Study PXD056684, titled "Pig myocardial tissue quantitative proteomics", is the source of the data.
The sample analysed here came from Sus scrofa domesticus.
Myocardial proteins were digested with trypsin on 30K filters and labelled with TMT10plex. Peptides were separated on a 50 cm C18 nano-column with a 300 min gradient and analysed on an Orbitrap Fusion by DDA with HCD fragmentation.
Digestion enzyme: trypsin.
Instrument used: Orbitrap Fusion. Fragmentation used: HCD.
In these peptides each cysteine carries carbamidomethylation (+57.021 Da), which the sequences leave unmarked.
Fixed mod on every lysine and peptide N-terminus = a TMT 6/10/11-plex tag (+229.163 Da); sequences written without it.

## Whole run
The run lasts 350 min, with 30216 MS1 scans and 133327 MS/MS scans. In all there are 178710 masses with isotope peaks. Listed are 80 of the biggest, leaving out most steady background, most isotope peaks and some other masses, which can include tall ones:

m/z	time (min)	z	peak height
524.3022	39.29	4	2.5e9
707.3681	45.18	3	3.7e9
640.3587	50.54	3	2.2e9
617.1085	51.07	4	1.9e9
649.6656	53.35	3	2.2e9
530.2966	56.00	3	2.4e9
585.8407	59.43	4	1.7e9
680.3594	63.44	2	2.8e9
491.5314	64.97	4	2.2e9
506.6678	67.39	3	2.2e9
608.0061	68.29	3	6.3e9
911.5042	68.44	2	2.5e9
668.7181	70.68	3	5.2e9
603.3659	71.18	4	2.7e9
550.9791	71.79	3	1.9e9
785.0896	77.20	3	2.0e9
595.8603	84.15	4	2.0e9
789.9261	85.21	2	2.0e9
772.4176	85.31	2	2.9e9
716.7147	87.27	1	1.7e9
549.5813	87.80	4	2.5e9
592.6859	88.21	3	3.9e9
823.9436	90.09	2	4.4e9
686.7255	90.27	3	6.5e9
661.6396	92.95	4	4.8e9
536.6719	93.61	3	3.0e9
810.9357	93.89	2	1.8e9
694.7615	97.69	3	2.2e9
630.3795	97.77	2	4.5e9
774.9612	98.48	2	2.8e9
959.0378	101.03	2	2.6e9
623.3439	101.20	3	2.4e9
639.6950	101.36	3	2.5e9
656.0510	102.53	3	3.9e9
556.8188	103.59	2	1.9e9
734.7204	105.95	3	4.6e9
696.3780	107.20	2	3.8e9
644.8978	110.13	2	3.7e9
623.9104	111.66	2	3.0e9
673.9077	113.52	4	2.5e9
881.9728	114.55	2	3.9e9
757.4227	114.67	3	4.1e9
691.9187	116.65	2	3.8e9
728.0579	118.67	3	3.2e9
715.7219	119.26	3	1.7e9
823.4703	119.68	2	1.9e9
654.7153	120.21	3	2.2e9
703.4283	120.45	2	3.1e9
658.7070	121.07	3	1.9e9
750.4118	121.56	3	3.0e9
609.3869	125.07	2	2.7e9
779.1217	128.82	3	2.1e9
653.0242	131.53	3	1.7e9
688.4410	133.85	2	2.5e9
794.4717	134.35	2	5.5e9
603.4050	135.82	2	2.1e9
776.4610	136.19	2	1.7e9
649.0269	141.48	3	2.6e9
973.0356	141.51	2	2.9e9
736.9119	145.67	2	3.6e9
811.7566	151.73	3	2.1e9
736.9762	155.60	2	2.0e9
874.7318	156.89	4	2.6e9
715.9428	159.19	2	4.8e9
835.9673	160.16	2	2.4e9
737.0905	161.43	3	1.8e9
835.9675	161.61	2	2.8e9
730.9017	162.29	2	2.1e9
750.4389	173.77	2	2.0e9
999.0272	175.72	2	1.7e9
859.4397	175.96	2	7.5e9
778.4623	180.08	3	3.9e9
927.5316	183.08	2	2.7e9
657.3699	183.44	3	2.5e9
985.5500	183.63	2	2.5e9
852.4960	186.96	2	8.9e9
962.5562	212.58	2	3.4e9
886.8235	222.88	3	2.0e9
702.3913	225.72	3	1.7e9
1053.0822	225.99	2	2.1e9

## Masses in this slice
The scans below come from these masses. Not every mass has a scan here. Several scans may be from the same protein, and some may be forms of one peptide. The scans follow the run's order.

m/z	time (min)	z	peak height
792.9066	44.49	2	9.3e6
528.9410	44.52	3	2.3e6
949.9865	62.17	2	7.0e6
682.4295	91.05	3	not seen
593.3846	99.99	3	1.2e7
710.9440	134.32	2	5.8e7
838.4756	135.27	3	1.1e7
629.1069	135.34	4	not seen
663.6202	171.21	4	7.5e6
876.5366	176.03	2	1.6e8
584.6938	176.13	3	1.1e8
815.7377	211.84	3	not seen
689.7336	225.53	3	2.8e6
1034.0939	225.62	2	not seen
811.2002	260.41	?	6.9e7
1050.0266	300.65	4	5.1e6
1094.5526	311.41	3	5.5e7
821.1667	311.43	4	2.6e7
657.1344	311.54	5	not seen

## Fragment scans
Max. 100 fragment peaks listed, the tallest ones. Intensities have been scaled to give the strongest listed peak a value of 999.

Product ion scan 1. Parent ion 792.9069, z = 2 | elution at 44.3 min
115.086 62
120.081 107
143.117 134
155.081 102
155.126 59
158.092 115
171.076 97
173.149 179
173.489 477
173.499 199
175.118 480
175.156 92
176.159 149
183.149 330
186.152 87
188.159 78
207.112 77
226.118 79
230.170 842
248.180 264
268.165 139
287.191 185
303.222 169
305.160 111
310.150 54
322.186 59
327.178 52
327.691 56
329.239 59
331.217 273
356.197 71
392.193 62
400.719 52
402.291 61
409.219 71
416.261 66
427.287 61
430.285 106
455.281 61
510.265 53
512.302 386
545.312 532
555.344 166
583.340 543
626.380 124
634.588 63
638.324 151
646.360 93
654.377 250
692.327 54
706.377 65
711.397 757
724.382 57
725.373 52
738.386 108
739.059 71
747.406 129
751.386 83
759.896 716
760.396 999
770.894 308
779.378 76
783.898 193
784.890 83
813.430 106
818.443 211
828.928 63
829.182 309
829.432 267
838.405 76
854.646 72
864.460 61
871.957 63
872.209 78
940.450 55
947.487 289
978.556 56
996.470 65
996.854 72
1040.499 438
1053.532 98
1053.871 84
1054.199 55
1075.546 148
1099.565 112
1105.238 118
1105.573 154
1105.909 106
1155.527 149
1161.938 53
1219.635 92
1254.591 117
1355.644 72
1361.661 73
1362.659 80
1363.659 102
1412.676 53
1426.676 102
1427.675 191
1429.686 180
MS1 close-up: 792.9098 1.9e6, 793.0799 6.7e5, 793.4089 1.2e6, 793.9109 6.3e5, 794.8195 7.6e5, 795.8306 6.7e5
Fragment assignments: 175.118 is y1 +R; 322.186 is y2 +F; 409.219 is y3 +S; 510.265 is y4 +T; 638.324 is y5 +Q; 838.405 is y7 +AE; 1040.499 is y9 +TT; 1155.527 is y10 +D; 1254.591 is y11 +V; 331.217 is b1 +T; 430.285 is b2 +V; 545.312 is b3 +D; 646.360 is b4 +T; 747.406 is b5 +T; 818.443 is b6 +A; 947.487 is b7 +E; 1075.546 is b8 +Q; 158.092 is y1-NH3; 305.160 is y2-NH3; 392.193 is y3-NH3; 303.222 is a1; 402.291 is a2; 783.898 is precursor-H2O++; 120.081 is imm(F); 230.170 is whole tag
Ranked matches:
1) TVDTTAEQTSFR | 0.99
From: Titin (A0A8D1CN76)

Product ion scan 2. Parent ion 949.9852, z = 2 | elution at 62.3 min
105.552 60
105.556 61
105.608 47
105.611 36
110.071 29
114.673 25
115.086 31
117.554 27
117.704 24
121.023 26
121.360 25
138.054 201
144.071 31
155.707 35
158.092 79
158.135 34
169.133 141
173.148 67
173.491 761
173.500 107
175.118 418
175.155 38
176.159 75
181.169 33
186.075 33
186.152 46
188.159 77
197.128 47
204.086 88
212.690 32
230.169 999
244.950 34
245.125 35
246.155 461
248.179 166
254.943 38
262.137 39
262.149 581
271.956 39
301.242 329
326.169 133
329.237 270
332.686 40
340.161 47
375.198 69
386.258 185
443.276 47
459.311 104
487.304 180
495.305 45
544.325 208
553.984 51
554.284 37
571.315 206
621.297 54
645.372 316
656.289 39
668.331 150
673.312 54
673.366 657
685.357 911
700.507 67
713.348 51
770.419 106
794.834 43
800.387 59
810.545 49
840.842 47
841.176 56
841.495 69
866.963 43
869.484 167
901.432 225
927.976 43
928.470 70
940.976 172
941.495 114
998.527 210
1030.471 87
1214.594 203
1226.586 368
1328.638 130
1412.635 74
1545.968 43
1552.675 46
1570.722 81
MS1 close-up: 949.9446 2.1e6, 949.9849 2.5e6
Fragment assignments: 175.118 is y1 +R; 246.155 is y2 +A; 375.198 is y3 +E; 571.315 is y5 +PV; 685.357 is y6 +N; 800.387 is y7 +D; 901.432 is y8 +T; 1030.471 is y9 +E; 1226.586 is y11 +PV; 1570.722 is y15; 329.237 is b1 +V; 386.258 is b2 +G; 487.304 is b3 +T; 544.325 is b4 +G; 673.366 is b5 +E; 770.419 is b6 +P; 869.484 is b7 +V; 998.527 is b8 +E; 1214.594 is b10 +TD; 1328.638 is b11 +N; 158.092 is y1-NH3; 554.284 is y5-NH3; 668.331 is y6-NH3; 301.242 is a1; 459.311 is a3; 645.372 is a5; 841.495 is a7; 940.976 is precursor-H2O++; 169.133 is int(PV-CO); 197.128 is int(PV); 326.169 is int(EPV); 656.289 is int(PVETDN); 230.169 is whole tag
Ranked matches:
1) VGTGEPVETDNPVEAR | 0.99
From: Titin (A0A8D1CN76)

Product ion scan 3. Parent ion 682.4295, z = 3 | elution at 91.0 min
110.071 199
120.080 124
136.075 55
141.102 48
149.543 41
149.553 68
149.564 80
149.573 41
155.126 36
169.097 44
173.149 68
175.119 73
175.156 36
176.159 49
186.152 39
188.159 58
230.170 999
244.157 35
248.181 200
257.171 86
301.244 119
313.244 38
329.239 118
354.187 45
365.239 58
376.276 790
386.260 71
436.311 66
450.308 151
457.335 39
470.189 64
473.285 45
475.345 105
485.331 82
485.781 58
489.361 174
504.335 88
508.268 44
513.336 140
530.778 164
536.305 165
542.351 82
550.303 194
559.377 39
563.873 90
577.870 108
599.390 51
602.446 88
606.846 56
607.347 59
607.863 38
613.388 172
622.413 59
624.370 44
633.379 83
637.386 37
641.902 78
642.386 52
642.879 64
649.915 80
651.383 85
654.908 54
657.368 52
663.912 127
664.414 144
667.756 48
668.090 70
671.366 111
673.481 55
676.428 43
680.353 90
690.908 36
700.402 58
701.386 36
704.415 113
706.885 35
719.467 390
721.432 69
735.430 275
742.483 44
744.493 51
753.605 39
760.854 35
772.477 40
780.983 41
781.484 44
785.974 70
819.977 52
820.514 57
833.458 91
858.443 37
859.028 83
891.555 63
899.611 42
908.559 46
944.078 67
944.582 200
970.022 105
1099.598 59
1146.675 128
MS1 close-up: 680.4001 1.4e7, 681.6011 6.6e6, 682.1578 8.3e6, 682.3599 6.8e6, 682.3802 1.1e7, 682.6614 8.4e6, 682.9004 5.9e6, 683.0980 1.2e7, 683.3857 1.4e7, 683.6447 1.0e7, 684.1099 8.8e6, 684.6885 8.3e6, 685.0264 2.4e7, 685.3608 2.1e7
Fragment assignments: 376.276 is y1 +K; 475.345 is y2 +V; 622.413 is y3 +F; 719.467 is y4 +P; 820.514 is y5 +T; 891.555 is y6 +A; 1146.675 is y9 +PSA; 780.983 is y11++ +GK; 859.028 is y13++ +GV; 329.239 is b1 +V; 386.260 is b2 +G; 485.331 is b3 +V; 542.351 is b4 +G; 899.611 is b5 +K; 450.308 is b5++; 577.870 is b8++ +PSA; 613.388 is b9++ +A; 663.912 is b10++ +T; 785.974 is b12++ +PF; 944.582 is y7-H2O; 473.285 is y7-NH3++; 654.908 is b10-H2O++; 301.244 is a1; 457.335 is a3; 676.428 is precursor-H2O+++; 120.080 is imm(F); 230.170 is whole tag; 664.414 is b10++ M+1; 781.484 is y11++ M+1
Ranked matches:
1) VGVGKPSAATPFVK | 0.99
From: Titin (A0A8D1CN76)

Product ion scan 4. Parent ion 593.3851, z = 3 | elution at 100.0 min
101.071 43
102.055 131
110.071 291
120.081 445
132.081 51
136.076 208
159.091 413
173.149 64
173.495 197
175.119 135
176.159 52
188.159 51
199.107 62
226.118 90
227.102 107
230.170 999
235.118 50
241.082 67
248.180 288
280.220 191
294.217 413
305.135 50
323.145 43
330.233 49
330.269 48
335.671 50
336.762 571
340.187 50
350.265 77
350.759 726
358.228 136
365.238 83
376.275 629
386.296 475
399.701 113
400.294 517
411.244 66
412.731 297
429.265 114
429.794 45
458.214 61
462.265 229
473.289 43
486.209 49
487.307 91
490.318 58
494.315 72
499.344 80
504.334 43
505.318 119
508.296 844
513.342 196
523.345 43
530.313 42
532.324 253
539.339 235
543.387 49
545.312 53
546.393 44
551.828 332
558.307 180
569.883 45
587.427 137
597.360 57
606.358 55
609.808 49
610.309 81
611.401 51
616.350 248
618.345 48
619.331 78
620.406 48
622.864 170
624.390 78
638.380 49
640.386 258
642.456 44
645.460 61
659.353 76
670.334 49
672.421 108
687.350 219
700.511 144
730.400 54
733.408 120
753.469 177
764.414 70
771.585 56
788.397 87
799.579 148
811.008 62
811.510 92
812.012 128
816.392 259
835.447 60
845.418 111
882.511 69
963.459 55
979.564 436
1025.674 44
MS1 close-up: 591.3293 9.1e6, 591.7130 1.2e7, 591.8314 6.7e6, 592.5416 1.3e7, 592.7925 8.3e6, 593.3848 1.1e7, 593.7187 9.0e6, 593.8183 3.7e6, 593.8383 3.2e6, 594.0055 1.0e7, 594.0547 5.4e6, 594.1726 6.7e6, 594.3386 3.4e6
Fragment assignments: 376.275 is y1 +K; 539.339 is y2 +Y; 640.386 is y3 +T; 753.469 is y4 +L; 882.511 is y5 +E; 979.564 is y6 +P; 587.427 is b1 +K; 294.217 is b1++; 700.511 is b2 +L; 350.759 is b2++; 799.579 is b3 +V; 400.294 is b3++; 1025.674 is b5 +PE; 513.342 is b5++; 569.883 is b6++ +L; 620.406 is b7++ +T; 504.334 is b5-H2O++; 611.401 is b7-H2O++; 771.585 is a3; 340.187 is int(PEL); 102.055 is imm(E); 136.076 is imm(Y); 230.170 is whole tag
Ranked matches:
1) KLVPELTYK | 0.99
From: Titin (A0A8D1CN76)

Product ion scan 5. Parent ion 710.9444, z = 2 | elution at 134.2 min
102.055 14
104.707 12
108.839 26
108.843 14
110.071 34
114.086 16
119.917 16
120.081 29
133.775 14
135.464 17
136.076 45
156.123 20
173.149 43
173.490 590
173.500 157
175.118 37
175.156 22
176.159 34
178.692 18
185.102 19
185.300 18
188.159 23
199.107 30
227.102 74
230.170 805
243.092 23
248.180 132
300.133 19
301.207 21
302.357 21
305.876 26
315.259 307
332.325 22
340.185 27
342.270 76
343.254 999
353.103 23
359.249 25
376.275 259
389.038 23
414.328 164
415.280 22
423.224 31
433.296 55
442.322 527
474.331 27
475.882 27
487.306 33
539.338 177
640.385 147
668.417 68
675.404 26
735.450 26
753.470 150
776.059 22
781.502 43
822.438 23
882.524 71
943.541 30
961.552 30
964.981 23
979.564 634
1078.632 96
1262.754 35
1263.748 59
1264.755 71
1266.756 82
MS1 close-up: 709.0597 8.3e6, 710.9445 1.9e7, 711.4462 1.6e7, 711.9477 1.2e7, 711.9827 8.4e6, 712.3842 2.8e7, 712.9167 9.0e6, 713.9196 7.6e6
Relative to scan 4, the neutral mass is about 357.26 Da lighter. Recurring here: scan 4's y1, y2, y3, y4 and y6. Moved by the same mass: that scan's b2 to 343.254 (b1 here), b3 to 442.322 (b2 here), b5 to 668.417 (b4 here).
Fragment assignments: 376.275 is y1 +K; 539.338 is y2 +Y; 640.385 is y3 +T; 753.470 is y4 +L; 979.564 is y6 +PE; 1078.632 is y7 +V; 343.254 is b1 +L; 442.322 is b2 +V; 668.417 is b4 +PE; 781.502 is b5 +L; 359.249 is y1-NH3; 961.552 is y6-H2O; 315.259 is a1; 414.328 is a2; 199.107 is int(PE-CO); 227.102 is int(PE); 340.185 is int(PEL); 102.055 is imm(E); 136.076 is imm(Y); 230.170 is whole tag
Ranked matches:
1) LVPELTYK | 0.99
From: Titin (A0A8D1CN76)

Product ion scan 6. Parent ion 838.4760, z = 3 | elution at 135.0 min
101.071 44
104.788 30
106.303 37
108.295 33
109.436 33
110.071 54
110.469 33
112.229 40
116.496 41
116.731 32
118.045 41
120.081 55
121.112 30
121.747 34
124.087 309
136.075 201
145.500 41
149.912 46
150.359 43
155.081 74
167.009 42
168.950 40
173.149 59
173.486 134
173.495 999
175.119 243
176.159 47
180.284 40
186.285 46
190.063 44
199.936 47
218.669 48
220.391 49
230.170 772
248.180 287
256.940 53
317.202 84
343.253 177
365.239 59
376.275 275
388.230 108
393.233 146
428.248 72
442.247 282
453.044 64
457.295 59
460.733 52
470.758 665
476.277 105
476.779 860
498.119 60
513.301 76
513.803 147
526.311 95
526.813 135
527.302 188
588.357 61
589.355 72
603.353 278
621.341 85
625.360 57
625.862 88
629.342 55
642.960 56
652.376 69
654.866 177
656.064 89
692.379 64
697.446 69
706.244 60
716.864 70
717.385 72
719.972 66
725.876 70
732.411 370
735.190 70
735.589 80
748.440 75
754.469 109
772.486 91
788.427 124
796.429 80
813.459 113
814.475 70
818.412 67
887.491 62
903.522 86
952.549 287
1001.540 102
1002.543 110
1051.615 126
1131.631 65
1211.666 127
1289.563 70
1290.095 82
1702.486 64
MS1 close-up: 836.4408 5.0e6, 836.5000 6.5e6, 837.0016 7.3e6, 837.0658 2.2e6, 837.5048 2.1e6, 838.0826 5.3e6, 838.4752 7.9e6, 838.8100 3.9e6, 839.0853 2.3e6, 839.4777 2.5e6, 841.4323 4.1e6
Fragment assignments: 175.119 is y1 +R; 388.230 is y3 +VN; 717.385 is y6 +ITD; 788.427 is y7 +A; 887.491 is y8 +V; 1001.540 is y9 +N; 1211.666 is y11 +PL; 654.866 is y12++ +P; 317.202 is b1 +S; 952.549 is b4 +KYD; 476.779 is b4++; 1051.615 is b5 +V; 526.311 is b5++; 603.353 is b7++ +PG; 1131.631 is b6-NH3; 136.075 is imm(Y); 230.170 is whole tag; 1002.543 is y9 M+1
Ranked matches:
1) SKYDVPGPPLNVAITDVNR | 0.99
From: Titin (A0A8D1CN76)

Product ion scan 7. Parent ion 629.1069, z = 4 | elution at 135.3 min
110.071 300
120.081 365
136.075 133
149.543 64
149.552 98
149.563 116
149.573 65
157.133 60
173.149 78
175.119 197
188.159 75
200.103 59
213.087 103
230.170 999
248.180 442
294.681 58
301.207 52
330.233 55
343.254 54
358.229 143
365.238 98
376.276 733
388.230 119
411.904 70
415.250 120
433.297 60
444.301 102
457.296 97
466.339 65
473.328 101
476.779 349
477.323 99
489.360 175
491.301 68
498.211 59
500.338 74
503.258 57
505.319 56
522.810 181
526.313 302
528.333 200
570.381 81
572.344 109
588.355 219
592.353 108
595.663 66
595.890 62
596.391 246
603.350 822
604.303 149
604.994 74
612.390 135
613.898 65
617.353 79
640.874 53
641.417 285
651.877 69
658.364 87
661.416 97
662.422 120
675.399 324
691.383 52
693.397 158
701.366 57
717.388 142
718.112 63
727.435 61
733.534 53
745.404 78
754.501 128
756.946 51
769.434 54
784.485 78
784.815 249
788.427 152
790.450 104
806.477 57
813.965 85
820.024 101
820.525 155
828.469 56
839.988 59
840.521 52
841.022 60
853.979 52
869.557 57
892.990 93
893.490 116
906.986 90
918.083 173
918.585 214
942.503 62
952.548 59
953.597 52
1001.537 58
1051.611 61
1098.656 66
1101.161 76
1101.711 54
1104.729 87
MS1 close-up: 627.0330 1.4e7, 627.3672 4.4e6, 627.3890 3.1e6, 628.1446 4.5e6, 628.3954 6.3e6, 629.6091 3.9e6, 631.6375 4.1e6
Same neutral mass as scan 6, in a different charge state and at about the same time. The peaks in common include scan 6's b5, b5++, b7++, y1, y3, y6, y7 and y9.
Fragment assignments: 175.119 is y1 +R; 388.230 is y3 +VN; 503.258 is y4 +D; 604.303 is y5 +T; 717.388 is y6 +I; 788.427 is y7 +A; 1001.537 is y9 +NV; 952.548 is b4; 476.779 is b4++; 1051.611 is b5 +V; 526.313 is b5++; 603.350 is b7++ +PG; 651.877 is b8++ +P; 756.946 is b10++ +PL; 813.965 is b11++ +N; 136.075 is imm(Y); 230.170 is whole tag
Ranked matches:
1) SKYDVPGPPLNVAITDVNR | 0.99
From: Titin (A0A8D1CN76)

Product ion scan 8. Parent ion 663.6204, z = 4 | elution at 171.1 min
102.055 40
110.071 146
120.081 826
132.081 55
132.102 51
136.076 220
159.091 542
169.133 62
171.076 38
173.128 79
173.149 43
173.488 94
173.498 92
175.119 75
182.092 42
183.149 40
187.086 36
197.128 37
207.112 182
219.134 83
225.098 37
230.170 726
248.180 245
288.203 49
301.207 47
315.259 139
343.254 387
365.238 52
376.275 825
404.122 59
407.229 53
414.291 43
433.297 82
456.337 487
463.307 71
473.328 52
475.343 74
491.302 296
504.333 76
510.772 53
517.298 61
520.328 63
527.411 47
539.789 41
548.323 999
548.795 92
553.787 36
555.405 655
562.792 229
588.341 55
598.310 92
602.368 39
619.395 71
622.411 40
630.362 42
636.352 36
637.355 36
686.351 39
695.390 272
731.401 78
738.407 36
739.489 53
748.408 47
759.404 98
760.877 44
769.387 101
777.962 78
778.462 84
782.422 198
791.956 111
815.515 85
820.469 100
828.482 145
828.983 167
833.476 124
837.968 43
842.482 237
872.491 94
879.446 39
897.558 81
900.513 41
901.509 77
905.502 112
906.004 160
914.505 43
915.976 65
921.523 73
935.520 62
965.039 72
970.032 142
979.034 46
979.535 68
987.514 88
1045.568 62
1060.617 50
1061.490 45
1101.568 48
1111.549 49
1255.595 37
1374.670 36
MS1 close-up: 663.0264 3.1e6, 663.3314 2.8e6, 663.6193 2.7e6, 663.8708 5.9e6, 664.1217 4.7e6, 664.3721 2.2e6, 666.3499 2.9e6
Fragment assignments: 376.275 is y1 +K; 491.302 is y2 +D; 548.323 is y3 +G; 695.390 is y4 +F; 782.422 is y5 +S; 343.254 is b1 +I; 456.337 is b2 +L; 555.405 is b3 +V; 739.489 is b5 +PS; 897.558 is b7 +TG; 1060.617 is b8 +Y; 791.956 is b13++; 842.482 is b14++ +T; 935.520 is b15++ +W; 979.034 is b16++ +S; 833.476 is b14-H2O++; 970.032 is b16-H2O++; 315.259 is a1; 527.411 is a3; 169.133 is int(VP-CO); 197.128 is int(VP); 120.081 is imm(F); 136.076 is imm(Y); 159.091 is imm(W); 230.170 is whole tag; 979.535 is b16++ M+1
Ranked matches:
1) ILVPSTGYPRPTATWSFGDK | 0.99
From: Titin (A0A8D1CN76)

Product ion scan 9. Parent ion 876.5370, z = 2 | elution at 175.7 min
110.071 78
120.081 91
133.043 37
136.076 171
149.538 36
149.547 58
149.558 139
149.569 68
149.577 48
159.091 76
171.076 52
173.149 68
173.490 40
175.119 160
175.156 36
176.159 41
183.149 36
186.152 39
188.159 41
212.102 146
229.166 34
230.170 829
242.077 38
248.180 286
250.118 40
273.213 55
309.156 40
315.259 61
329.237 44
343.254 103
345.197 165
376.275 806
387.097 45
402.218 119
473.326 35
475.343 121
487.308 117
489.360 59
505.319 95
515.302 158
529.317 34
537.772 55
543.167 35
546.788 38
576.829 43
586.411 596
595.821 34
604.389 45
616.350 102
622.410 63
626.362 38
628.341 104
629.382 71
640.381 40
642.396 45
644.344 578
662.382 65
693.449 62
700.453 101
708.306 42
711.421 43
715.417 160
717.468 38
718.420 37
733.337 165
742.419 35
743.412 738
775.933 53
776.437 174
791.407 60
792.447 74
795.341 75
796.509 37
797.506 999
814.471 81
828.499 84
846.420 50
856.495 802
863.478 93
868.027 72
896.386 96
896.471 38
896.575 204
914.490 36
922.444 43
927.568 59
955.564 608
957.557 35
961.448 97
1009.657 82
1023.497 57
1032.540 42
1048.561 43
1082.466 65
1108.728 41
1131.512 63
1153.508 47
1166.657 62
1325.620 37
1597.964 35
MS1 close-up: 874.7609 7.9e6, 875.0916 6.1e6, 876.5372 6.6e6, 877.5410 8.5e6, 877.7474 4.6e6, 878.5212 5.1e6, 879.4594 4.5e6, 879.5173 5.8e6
Fragment assignments: 376.275 is y1 +K; 489.360 is y2 +I; 586.411 is y3 +P; 700.453 is y4 +N; 797.506 is y5 +P; 896.575 is y6 +V; 1009.657 is y7 +I; 1108.728 is y8 +V; 345.197 is b1 +D; 402.218 is b2 +G; 515.302 is b3 +L; 644.344 is b4 +E; 743.412 is b5 +V; 856.495 is b6 +I; 955.564 is b7 +V; 1166.657 is b9 +PN; 487.308 is a3; 616.350 is a4; 715.417 is a5; 828.499 is a6; 927.568 is a7; 868.027 is precursor-NH3++; 212.102 is int(PN); 309.156 is int(PNP); 230.170 is whole tag
Ranked matches:
1) DGLEVIVPNPIK | 0.99
From: Titin (A0A8D1CN76)

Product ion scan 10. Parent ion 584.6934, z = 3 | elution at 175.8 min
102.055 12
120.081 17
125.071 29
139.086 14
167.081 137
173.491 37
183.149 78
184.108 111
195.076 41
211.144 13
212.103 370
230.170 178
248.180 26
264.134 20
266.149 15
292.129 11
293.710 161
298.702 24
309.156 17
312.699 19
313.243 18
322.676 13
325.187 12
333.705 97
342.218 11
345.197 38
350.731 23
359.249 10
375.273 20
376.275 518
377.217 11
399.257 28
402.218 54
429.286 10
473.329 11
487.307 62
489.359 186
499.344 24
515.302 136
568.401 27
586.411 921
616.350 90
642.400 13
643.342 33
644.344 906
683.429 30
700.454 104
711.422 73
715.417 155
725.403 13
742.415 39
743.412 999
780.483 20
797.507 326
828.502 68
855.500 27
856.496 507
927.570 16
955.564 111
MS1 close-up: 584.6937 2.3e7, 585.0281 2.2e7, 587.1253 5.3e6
The same neutral mass as scan 9, at another charge and at about the same time. Recurring here: scan 9's b5, b6, b7, y1, y2, y3, y4 and y5.
Fragment assignments: 376.275 is y1 +K; 489.359 is y2 +I; 586.411 is y3 +P; 293.710 is y3++; 700.454 is y4 +N; 350.731 is y4++; 797.507 is y5 +P; 399.257 is y5++; 345.197 is b1 +D; 402.218 is b2 +G; 515.302 is b3 +L; 644.344 is b4 +E; 743.412 is b5 +V; 856.496 is b6 +I; 955.564 is b7 +V; 359.249 is y1-NH3; 568.401 is y3-H2O; 683.429 is y4-NH3; 342.218 is y4-NH3++; 780.483 is y5-NH3; 725.403 is b5-H2O; 487.307 is a3; 616.350 is a4; 715.417 is a5; 828.502 is a6; 927.570 is a7; 183.149 is int(PI-CO); 184.108 is int(PN-CO); 211.144 is int(PI); 212.103 is int(PN); 309.156 is int(PNP); 325.187 is int(NPI); 102.055 is imm(E); 230.170 is whole tag
Ranked matches:
1) DGLEVIVPNPIK | 0.99
From: Titin (A0A8D1CN76)

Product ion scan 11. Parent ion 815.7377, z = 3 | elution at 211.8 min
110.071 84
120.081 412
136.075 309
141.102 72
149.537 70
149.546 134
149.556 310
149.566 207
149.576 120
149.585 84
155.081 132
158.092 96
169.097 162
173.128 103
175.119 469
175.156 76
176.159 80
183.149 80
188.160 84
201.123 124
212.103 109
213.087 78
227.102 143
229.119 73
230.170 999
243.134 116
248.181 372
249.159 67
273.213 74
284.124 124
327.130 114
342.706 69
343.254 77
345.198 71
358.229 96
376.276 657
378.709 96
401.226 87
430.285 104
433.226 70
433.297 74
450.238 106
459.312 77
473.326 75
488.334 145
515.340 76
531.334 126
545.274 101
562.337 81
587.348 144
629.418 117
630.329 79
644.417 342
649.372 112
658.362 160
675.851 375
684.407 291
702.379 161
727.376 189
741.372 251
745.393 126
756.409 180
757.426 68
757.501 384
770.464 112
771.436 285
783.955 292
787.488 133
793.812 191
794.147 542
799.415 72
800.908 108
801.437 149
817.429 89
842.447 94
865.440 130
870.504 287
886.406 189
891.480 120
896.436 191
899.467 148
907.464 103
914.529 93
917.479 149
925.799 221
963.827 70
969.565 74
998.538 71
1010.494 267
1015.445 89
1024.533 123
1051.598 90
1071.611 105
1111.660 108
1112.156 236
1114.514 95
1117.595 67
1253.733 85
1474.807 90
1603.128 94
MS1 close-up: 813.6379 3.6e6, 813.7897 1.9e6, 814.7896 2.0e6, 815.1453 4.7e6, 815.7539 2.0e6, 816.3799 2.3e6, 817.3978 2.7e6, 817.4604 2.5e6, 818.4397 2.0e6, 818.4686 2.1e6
Fragment assignments: 175.119 is y1 +R; 886.406 is y7; 1015.445 is y8 +E; 1114.514 is y9 +V; 545.274 is b3 +AED; 658.362 is b4 +L; 745.393 is b5 +S; 917.479 is b7 +AT; 1117.595 is b9 +VT; 158.092 is y1-NH3; 727.376 is b5-H2O; 899.467 is b7-H2O; 998.538 is b8-H2O; 273.213 is a1; 120.081 is imm(F); 136.075 is imm(Y); 230.170 is whole tag
Ranked matches:
1) AEDLSATVTDVVEGQEYSFR | 0.90
From: Titin (A0A8D1CN76)

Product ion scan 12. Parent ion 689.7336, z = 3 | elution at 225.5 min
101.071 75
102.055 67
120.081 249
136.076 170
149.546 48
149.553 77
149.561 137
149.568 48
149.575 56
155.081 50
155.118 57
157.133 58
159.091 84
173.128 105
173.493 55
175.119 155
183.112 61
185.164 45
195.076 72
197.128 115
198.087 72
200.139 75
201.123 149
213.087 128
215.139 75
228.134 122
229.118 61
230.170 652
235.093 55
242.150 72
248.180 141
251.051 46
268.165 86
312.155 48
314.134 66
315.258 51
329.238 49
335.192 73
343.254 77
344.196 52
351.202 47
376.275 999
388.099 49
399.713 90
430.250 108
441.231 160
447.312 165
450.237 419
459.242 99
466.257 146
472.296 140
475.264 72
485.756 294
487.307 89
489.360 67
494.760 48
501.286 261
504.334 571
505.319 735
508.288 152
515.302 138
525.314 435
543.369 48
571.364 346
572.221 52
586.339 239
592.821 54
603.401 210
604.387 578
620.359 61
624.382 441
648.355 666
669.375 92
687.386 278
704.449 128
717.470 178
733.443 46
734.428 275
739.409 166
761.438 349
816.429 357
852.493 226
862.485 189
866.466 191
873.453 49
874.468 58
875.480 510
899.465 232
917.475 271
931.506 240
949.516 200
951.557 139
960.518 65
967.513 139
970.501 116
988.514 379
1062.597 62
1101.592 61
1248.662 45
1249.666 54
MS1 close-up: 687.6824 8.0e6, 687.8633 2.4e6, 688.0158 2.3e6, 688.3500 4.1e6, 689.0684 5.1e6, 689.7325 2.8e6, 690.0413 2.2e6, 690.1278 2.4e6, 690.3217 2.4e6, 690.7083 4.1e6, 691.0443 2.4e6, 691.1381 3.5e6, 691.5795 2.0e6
Fragment assignments: 175.119 is y1 +R; 525.314 is y5; 624.382 is y6 +V; 739.409 is y7 +D; 852.493 is y8 +I; 951.557 is y9 +V; 430.250 is b2 +AE; 501.286 is b3 +A; 648.355 is b4 +F; 761.438 is b5 +I; 875.480 is b6 +N; 508.288 is y5-NH3; 1062.597 is y10-NH3; 620.359 is a4; 733.443 is a5; 312.155 is int(DVP); 351.202 is int(VPGP); 101.071 is imm(Q); 102.055 is imm(E); 120.081 is imm(F); 230.170 is whole tag
Ranked matches:
1) AEAFINLQVIDVPGPVR | 0.99
From: Titin (A0A8D1CN76)

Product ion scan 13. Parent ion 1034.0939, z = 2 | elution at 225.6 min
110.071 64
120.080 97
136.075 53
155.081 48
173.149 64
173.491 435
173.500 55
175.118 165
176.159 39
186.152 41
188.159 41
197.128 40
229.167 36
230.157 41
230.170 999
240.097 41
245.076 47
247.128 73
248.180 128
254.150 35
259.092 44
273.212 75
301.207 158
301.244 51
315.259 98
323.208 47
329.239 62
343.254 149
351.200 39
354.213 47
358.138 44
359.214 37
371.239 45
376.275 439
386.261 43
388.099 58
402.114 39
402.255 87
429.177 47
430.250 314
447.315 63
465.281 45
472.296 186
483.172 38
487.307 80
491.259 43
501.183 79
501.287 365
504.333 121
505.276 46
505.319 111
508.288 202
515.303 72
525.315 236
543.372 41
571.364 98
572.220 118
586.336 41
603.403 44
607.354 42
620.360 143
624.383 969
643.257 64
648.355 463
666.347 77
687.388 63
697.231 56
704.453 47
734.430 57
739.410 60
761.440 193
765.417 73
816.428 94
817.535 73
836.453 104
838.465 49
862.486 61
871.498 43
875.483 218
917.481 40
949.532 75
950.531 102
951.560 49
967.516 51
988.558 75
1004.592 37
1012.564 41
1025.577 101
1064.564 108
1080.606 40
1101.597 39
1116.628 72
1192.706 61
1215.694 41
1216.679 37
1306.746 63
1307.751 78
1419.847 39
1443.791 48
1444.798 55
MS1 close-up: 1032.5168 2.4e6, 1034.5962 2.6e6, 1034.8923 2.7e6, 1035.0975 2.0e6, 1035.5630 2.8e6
Same neutral mass as scan 12, at another charge and at about the same time. Shared peaks include that scan's b4, b5, b6, y1, y5, y6, y7 and y9.
Fragment assignments: 175.118 is y1 +R; 371.239 is y3 +PV; 525.315 is y5 +PG; 624.383 is y6 +V; 739.410 is y7 +D; 951.560 is y9 +VI; 1192.706 is y11 +LQ; 1306.746 is y12 +N; 301.207 is b1 +A; 430.250 is b2 +E; 501.287 is b3 +A; 648.355 is b4 +F; 761.440 is b5 +I; 875.483 is b6 +N; 988.558 is b7 +L; 1116.628 is b8 +Q; 1215.694 is b9 +V; 1443.791 is b11 +ID; 354.213 is y3-NH3; 508.288 is y5-NH3; 607.354 is y6-NH3; 273.212 is a1; 402.255 is a2; 620.360 is a4; 1025.577 is precursor-NH3++; 155.081 is int(PG); 197.128 is int(VP); 254.150 is int(VPG); 351.200 is int(VPGP); 120.080 is imm(F); 230.170 is whole tag; 1307.751 is y12 M+1; 1444.798 is b11 M+1
Ranked matches:
1) AEAFINLQVIDVPGPVR | 0.99
From: Titin (A0A8D1CN76)

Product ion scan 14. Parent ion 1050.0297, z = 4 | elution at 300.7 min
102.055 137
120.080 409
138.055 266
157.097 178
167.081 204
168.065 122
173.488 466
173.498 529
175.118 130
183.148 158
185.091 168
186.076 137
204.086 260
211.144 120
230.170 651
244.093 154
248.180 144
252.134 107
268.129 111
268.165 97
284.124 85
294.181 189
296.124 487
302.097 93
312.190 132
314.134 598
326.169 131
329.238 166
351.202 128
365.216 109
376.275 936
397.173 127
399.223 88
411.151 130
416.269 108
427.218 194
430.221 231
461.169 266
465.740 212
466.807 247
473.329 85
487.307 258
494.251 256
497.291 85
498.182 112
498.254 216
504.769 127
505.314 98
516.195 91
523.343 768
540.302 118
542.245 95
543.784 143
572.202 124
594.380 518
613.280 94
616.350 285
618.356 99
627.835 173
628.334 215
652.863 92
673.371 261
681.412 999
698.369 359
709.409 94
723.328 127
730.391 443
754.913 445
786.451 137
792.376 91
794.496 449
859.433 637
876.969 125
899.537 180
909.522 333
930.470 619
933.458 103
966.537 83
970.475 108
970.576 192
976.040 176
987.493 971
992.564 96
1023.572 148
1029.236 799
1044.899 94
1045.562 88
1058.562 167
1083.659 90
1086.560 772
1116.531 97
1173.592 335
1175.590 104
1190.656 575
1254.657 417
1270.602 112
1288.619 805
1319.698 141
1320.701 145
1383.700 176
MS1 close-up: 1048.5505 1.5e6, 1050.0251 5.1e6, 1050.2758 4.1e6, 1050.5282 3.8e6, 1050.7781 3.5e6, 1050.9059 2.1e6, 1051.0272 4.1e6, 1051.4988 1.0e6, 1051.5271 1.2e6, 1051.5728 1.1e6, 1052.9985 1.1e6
Fragment assignments: 376.275 is y1 +K; 523.343 is y2 +F; 594.380 is y3 +A; 681.412 is y4 +S; 794.496 is y5 +L; 909.522 is y6 +D; 1254.657 is y9 +PTM(ox); 627.835 is y9++; 1383.700 is y10 +E; 329.238 is b1 +V; 416.269 is b2 +S; 487.307 is b3 +A; 616.350 is b4 +E; 730.391 is b5 +N; 859.433 is b6 +E; 930.470 is b7 +A; 987.493 is b8 +G; 1086.560 is b9 +V; 1173.592 is b10 +S; 1288.619 is b11 +D; 992.564 is y7-CH4SO; 1190.656 is y9-CH4SO; 1319.698 is y10-CH4SO; 970.475 is b8-NH3; 1270.602 is b11-H2O; 1058.562 is a9; 157.097 is int(GV); 167.081 is int(PS-H2O); 183.148 is int(PL-CO); 185.091 is int(PS); 211.144 is int(PL); 244.093 is int(EN); 268.165 is int(LGP); 294.181 is int(PLT-H2O); 296.124 is int(PSE-H2O); 302.097 is int(ADD); 312.190 is int(PLT); 314.134 is int(PSE); 326.169 is int(VEP); 427.218 is int(PSEI); 461.169 is int(PTM(ox)D); 498.254 is int(PLTAD); 540.302 is int(PSEIL); 613.280 is int(PLTADD); 102.055 is imm(E); 120.080 is imm(F); 230.170 is whole tag; 628.334 is y9++ M+1; 1320.701 is y10-CH4SO M+1
Ranked matches:
1) VSAENEAGVSDPSEILGPLTADDAFVEPTM(ox)DLSAFK | 0.99
From: Titin (A0A8D1CN76)

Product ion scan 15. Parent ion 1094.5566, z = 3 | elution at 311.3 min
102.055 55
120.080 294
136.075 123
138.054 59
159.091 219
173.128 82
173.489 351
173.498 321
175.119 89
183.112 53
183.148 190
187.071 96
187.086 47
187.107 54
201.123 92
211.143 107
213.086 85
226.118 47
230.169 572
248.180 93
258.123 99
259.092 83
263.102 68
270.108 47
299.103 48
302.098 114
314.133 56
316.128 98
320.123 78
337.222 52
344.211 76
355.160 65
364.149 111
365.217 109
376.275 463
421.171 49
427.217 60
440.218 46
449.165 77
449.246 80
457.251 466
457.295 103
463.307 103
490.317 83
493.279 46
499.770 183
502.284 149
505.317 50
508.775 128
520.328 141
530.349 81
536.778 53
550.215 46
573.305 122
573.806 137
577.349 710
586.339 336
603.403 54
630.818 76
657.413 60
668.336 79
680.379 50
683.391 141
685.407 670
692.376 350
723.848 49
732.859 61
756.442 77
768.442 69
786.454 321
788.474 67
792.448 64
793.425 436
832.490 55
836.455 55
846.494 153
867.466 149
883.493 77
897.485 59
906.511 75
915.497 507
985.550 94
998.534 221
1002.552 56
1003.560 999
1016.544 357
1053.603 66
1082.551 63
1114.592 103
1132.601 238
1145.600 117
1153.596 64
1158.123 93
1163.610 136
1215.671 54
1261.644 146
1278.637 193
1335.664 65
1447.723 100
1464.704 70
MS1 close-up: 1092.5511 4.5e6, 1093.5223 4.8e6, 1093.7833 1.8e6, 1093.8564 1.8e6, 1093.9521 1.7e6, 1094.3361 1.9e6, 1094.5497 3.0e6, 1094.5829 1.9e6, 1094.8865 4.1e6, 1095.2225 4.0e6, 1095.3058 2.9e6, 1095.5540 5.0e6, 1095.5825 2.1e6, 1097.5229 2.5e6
Fragment assignments: 376.275 is y1 +K; 463.307 is y2 +S; 520.328 is y3 +G; 577.349 is y4 +G; 692.376 is y5 +D; 793.425 is y6 +T; 906.511 is y7 +L; 1003.560 is y8 +P; 502.284 is y8++; 1132.601 is y9 +E; 1261.644 is y10 +E; 1447.723 is y11 +W; 344.211 is b1 +N; 457.295 is b2 +L; 586.339 is b3 +E; 685.407 is b4 +V; 786.454 is b5 +T; 915.497 is b6 +E; 1016.544 is b7 +T; 1163.610 is b8 +F; 1278.637 is b9 +D; 1335.664 is b10 +G; 1464.704 is b11 +E; 985.550 is y8-H2O; 493.279 is y8-H2O++; 1114.592 is y9-H2O; 768.442 is b5-H2O; 897.485 is b6-H2O; 998.534 is b7-H2O; 1145.600 is b8-H2O; 657.413 is a4; 173.128 is int(VT-CO); 183.112 is int(VT-H2O); 183.148 is int(PL-CO); 187.071 is int(GE); 187.107 is int(VS); 201.123 is int(VT); 211.143 is int(PL); 258.123 is int(AW); 259.092 is int(EE); 263.102 is int(FD); 302.098 is int(DGE); 316.128 is int(WE); 320.123 is int(FDG); 364.149 is int(TFD); 421.171 is int(TFDG); 427.217 is int(PLTD); 449.165 is int(FDGE); 102.055 is imm(E); 120.080 is imm(F); 159.091 is imm(W); 230.169 is whole tag
Ranked matches:
1) NLEVTETFDGEVSLAWEEPLTDGGSK | 0.99
From: Titin (A0A8D1CN76)

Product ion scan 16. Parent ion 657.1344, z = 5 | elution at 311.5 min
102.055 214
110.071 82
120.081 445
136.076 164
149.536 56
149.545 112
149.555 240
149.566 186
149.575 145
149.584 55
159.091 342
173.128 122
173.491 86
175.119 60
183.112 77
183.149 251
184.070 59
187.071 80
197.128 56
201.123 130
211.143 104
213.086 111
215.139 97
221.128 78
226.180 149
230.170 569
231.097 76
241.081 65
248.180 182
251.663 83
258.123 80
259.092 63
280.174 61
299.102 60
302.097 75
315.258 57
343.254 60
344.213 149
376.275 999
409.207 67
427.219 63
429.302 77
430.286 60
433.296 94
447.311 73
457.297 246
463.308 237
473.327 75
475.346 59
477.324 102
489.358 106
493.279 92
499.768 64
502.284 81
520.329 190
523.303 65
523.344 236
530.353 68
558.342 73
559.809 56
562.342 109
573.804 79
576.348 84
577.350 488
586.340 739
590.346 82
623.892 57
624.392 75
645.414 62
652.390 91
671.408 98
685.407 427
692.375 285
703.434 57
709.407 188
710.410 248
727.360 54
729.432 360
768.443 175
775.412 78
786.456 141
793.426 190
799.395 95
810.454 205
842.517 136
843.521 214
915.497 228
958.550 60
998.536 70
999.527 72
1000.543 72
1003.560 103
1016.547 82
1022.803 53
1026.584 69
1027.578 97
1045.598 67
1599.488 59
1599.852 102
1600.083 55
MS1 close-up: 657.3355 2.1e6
The same neutral mass as scan 15, at another charge and at about the same time. The peaks in common include that scan's y1, y2, y3, y4, y5, y6, y8 and y8++.
Fragment assignments: 376.275 is y1 +K; 463.308 is y2 +S; 520.329 is y3 +G; 577.350 is y4 +G; 692.375 is y5 +D; 793.426 is y6 +T; 1003.560 is y8 +PL; 502.284 is y8++; 344.213 is b1 +N; 457.297 is b2 +L; 586.340 is b3 +E; 685.407 is b4 +V; 786.456 is b5 +T; 915.497 is b6 +E; 1016.547 is b7 +T; 251.663 is y3-H2O++; 280.174 is y4-H2O++; 775.412 is y6-H2O; 493.279 is y8-H2O++; 768.443 is b5-H2O; 998.536 is b7-H2O; 999.527 is b7-NH3; 429.302 is a2; 558.342 is a3; 173.128 is int(VT-CO); 183.112 is int(VT-H2O); 183.149 is int(PL-CO); 187.071 is int(GE); 197.128 is int(LT-H2O); 201.123 is int(VT); 211.143 is int(PL); 213.086 is int(TE-H2O); 215.139 is int(LT); 231.097 is int(TE); 241.081 is int(EE-H2O); 258.123 is int(AW); 259.092 is int(EE); 302.097 is int(DGE); 427.219 is int(PLTD); 102.055 is imm(E); 120.081 is imm(F); 159.091 is imm(W); 230.170 is whole tag
Ranked matches:
1) NLEVTETFDGEVSLAWEEPLTDGGSK | 0.99
From: Titin (A0A8D1CN76)
Likely also present: LSVEALNSLTGEFK, 3+, precursor 656.05. Ions: 430.286 is b2; 523.344 is y2; 652.390 is y3; 709.407 is y4; 729.432 is b5; 810.454 is y5; 842.517 is b6

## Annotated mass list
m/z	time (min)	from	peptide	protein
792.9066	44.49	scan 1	TVDTTAEQTSFR	Titin (A0A8D1CN76)
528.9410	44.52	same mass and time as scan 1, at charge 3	TVDTTAEQTSFR	Titin (A0A8D1CN76)
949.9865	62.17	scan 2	VGTGEPVETDNPVEAR	Titin (A0A8D1CN76)
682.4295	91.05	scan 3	VGVGKPSAATPFVK	Titin (A0A8D1CN76)
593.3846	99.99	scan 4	KLVPELTYK	Titin (A0A8D1CN76)
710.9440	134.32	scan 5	LVPELTYK	Titin (A0A8D1CN76)
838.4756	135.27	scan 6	SKYDVPGPPLNVAITDVNR	Titin (A0A8D1CN76)
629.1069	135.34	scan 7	SKYDVPGPPLNVAITDVNR	Titin (A0A8D1CN76)
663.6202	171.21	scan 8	ILVPSTGYPRPTATWSFGDK	Titin (A0A8D1CN76)
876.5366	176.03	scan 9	DGLEVIVPNPIK	Titin (A0A8D1CN76)
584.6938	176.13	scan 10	DGLEVIVPNPIK	Titin (A0A8D1CN76)
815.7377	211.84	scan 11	AEDLSATVTDVVEGQEYSFR	Titin (A0A8D1CN76)
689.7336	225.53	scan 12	AEAFINLQVIDVPGPVR	Titin (A0A8D1CN76)
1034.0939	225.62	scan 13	AEAFINLQVIDVPGPVR	Titin (A0A8D1CN76)
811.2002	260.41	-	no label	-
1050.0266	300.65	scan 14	VSAENEAGVSDPSEILGPLTADDAFVEPTM(ox)DLSAFK	Titin (A0A8D1CN76)
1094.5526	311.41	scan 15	NLEVTETFDGEVSLAWEEPLTDGGSK	Titin (A0A8D1CN76)
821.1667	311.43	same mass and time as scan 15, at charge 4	NLEVTETFDGEVSLAWEEPLTDGGSK	Titin (A0A8D1CN76)
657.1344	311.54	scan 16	NLEVTETFDGEVSLAWEEPLTDGGSK	Titin (A0A8D1CN76)

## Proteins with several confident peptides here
- Scans 1, 2, 3, 4, 5, 6, 7, 8, 9, 10, 11, 12, 13, 14, 15 and 16: 12 peptides of Titin (A0A8D1CN76). These scans cover residues 6641-6652, 6675-6717, 6767-6801, 6842-6861, 6868-6881, 6941-6949 and 6963-7030 of its 27023 residues.